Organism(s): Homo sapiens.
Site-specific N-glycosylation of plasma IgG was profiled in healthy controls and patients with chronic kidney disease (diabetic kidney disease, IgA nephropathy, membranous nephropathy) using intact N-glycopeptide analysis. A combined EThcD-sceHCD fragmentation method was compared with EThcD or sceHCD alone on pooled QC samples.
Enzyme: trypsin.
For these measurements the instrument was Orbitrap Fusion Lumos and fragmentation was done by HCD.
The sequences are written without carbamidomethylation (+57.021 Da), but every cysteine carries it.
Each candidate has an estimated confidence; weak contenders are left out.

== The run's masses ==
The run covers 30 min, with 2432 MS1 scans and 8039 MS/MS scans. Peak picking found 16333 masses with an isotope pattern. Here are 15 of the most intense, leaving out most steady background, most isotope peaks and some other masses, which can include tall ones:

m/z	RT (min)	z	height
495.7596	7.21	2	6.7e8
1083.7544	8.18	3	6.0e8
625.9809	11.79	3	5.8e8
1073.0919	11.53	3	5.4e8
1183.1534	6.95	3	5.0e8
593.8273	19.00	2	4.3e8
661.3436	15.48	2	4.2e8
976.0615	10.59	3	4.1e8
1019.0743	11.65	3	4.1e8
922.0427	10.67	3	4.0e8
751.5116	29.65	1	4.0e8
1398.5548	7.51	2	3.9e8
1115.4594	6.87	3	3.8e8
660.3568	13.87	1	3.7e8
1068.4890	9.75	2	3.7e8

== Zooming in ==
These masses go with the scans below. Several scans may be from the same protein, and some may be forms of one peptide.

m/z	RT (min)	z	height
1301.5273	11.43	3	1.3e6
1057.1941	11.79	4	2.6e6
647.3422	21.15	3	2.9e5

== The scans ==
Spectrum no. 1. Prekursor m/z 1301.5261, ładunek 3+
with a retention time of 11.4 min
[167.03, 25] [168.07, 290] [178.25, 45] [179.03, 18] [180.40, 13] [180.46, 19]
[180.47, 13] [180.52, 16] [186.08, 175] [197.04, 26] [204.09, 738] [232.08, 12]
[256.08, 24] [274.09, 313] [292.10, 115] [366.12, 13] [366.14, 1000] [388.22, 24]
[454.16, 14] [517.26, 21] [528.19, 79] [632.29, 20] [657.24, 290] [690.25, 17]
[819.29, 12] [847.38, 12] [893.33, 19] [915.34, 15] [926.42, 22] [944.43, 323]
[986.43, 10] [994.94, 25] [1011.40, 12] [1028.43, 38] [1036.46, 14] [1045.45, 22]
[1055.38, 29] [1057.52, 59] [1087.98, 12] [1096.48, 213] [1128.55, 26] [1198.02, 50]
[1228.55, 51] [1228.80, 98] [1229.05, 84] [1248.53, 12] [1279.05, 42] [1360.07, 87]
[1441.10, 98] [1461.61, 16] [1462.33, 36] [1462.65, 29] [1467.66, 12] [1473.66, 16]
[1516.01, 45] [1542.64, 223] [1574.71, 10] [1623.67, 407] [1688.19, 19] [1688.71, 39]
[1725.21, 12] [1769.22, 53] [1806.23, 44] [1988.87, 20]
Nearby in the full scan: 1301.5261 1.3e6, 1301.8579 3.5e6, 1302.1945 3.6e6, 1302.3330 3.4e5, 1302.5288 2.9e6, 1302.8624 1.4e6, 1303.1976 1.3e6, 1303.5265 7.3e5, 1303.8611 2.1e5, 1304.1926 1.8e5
Rank 1: WN(HexNAc4Hex5NeuAc1)NTGCQALPSQDEGPSK
Confidence in the match: 90%
Other candidates: none
Protein: Polymeric immunoglobulin receptor (PIGR, P01833)
Ion assignments:
- 168.07: HexNAc-2H2O oxonium
- 186.08: HexNAc-H2O oxonium
- 204.09: HexNAc oxonium
- 274.09: NeuAc-H2O oxonium
- 292.10: NeuAc oxonium
- 366.14: HexHexNAc oxonium
- 388.22: y_4
- 517.26: y_5
- 528.19: Hex2HexNAc oxonium
- 632.29: y_6
- 657.24: HexHexNAcNeuAc oxonium
- 847.38: y_8
- 915.34: b_8-NH3
- 926.42: y_9-H2O
- 944.43: y_9
- 994.94: Y0++
- 1028.43: b_9-NH3
- 1045.45: b_9
- 1057.52: y_10
- 1096.48: Y1++
- 1128.55: y_11
- 1198.02: Y2++
- 1279.05: Y3++
- 1360.07: Y4++
- 1441.10: Y5++
- 1473.66: y_14
- 1574.71: y_15
- 1988.87: Y0

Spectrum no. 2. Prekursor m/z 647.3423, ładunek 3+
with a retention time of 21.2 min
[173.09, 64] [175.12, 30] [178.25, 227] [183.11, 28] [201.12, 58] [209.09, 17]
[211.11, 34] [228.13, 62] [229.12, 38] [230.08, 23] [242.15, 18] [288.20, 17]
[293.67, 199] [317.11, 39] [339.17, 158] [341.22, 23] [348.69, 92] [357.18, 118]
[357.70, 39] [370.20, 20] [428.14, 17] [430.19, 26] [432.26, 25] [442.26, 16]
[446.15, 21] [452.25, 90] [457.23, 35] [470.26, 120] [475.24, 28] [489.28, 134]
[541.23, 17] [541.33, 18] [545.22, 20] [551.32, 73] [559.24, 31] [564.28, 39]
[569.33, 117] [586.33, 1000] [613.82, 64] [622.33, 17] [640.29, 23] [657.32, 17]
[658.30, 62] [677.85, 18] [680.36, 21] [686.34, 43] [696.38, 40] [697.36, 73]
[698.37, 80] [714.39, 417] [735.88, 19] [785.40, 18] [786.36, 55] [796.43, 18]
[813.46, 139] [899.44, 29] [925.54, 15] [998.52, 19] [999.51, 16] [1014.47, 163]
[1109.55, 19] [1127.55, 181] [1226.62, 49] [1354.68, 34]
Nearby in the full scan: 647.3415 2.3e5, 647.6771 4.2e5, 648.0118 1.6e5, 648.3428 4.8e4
Rank 1: unidentified

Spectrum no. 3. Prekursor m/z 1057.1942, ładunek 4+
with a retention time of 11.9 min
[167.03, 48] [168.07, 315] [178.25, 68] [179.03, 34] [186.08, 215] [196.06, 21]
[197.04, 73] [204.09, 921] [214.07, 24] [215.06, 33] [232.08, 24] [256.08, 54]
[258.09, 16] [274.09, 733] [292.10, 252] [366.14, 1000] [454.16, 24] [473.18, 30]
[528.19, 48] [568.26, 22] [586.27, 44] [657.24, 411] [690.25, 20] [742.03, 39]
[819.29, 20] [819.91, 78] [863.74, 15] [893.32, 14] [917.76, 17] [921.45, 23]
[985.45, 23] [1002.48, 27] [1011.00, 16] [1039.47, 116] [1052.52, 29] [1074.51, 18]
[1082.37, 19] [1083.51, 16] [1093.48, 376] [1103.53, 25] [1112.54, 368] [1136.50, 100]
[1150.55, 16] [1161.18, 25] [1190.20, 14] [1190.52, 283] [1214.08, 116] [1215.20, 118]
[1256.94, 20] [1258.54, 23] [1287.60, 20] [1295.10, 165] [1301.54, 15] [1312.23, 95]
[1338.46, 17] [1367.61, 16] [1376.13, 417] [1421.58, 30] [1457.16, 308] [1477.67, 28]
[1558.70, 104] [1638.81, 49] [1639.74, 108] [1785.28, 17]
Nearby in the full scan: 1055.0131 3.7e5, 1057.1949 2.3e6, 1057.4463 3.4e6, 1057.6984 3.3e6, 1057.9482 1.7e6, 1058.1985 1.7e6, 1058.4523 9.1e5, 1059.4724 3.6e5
Rank 1: not identified

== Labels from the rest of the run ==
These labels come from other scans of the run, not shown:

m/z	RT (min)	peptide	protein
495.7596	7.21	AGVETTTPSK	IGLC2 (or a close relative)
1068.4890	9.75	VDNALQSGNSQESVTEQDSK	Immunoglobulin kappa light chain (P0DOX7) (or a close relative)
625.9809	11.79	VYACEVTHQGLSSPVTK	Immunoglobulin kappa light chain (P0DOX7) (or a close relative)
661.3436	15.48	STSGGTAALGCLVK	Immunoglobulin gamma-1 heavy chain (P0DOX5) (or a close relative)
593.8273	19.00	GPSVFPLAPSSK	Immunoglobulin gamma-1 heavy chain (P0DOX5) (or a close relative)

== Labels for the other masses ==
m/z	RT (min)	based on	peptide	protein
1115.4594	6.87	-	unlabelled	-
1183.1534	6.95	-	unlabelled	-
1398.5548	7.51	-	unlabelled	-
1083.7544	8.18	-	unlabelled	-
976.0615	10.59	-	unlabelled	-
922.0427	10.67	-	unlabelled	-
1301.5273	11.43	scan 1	WN(HexNAc4Hex5NeuAc1)NTGCQALPSQDEGPSK	PIGR
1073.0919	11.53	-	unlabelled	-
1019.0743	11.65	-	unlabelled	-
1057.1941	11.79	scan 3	unlabelled	-
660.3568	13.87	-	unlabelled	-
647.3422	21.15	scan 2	unlabelled	-
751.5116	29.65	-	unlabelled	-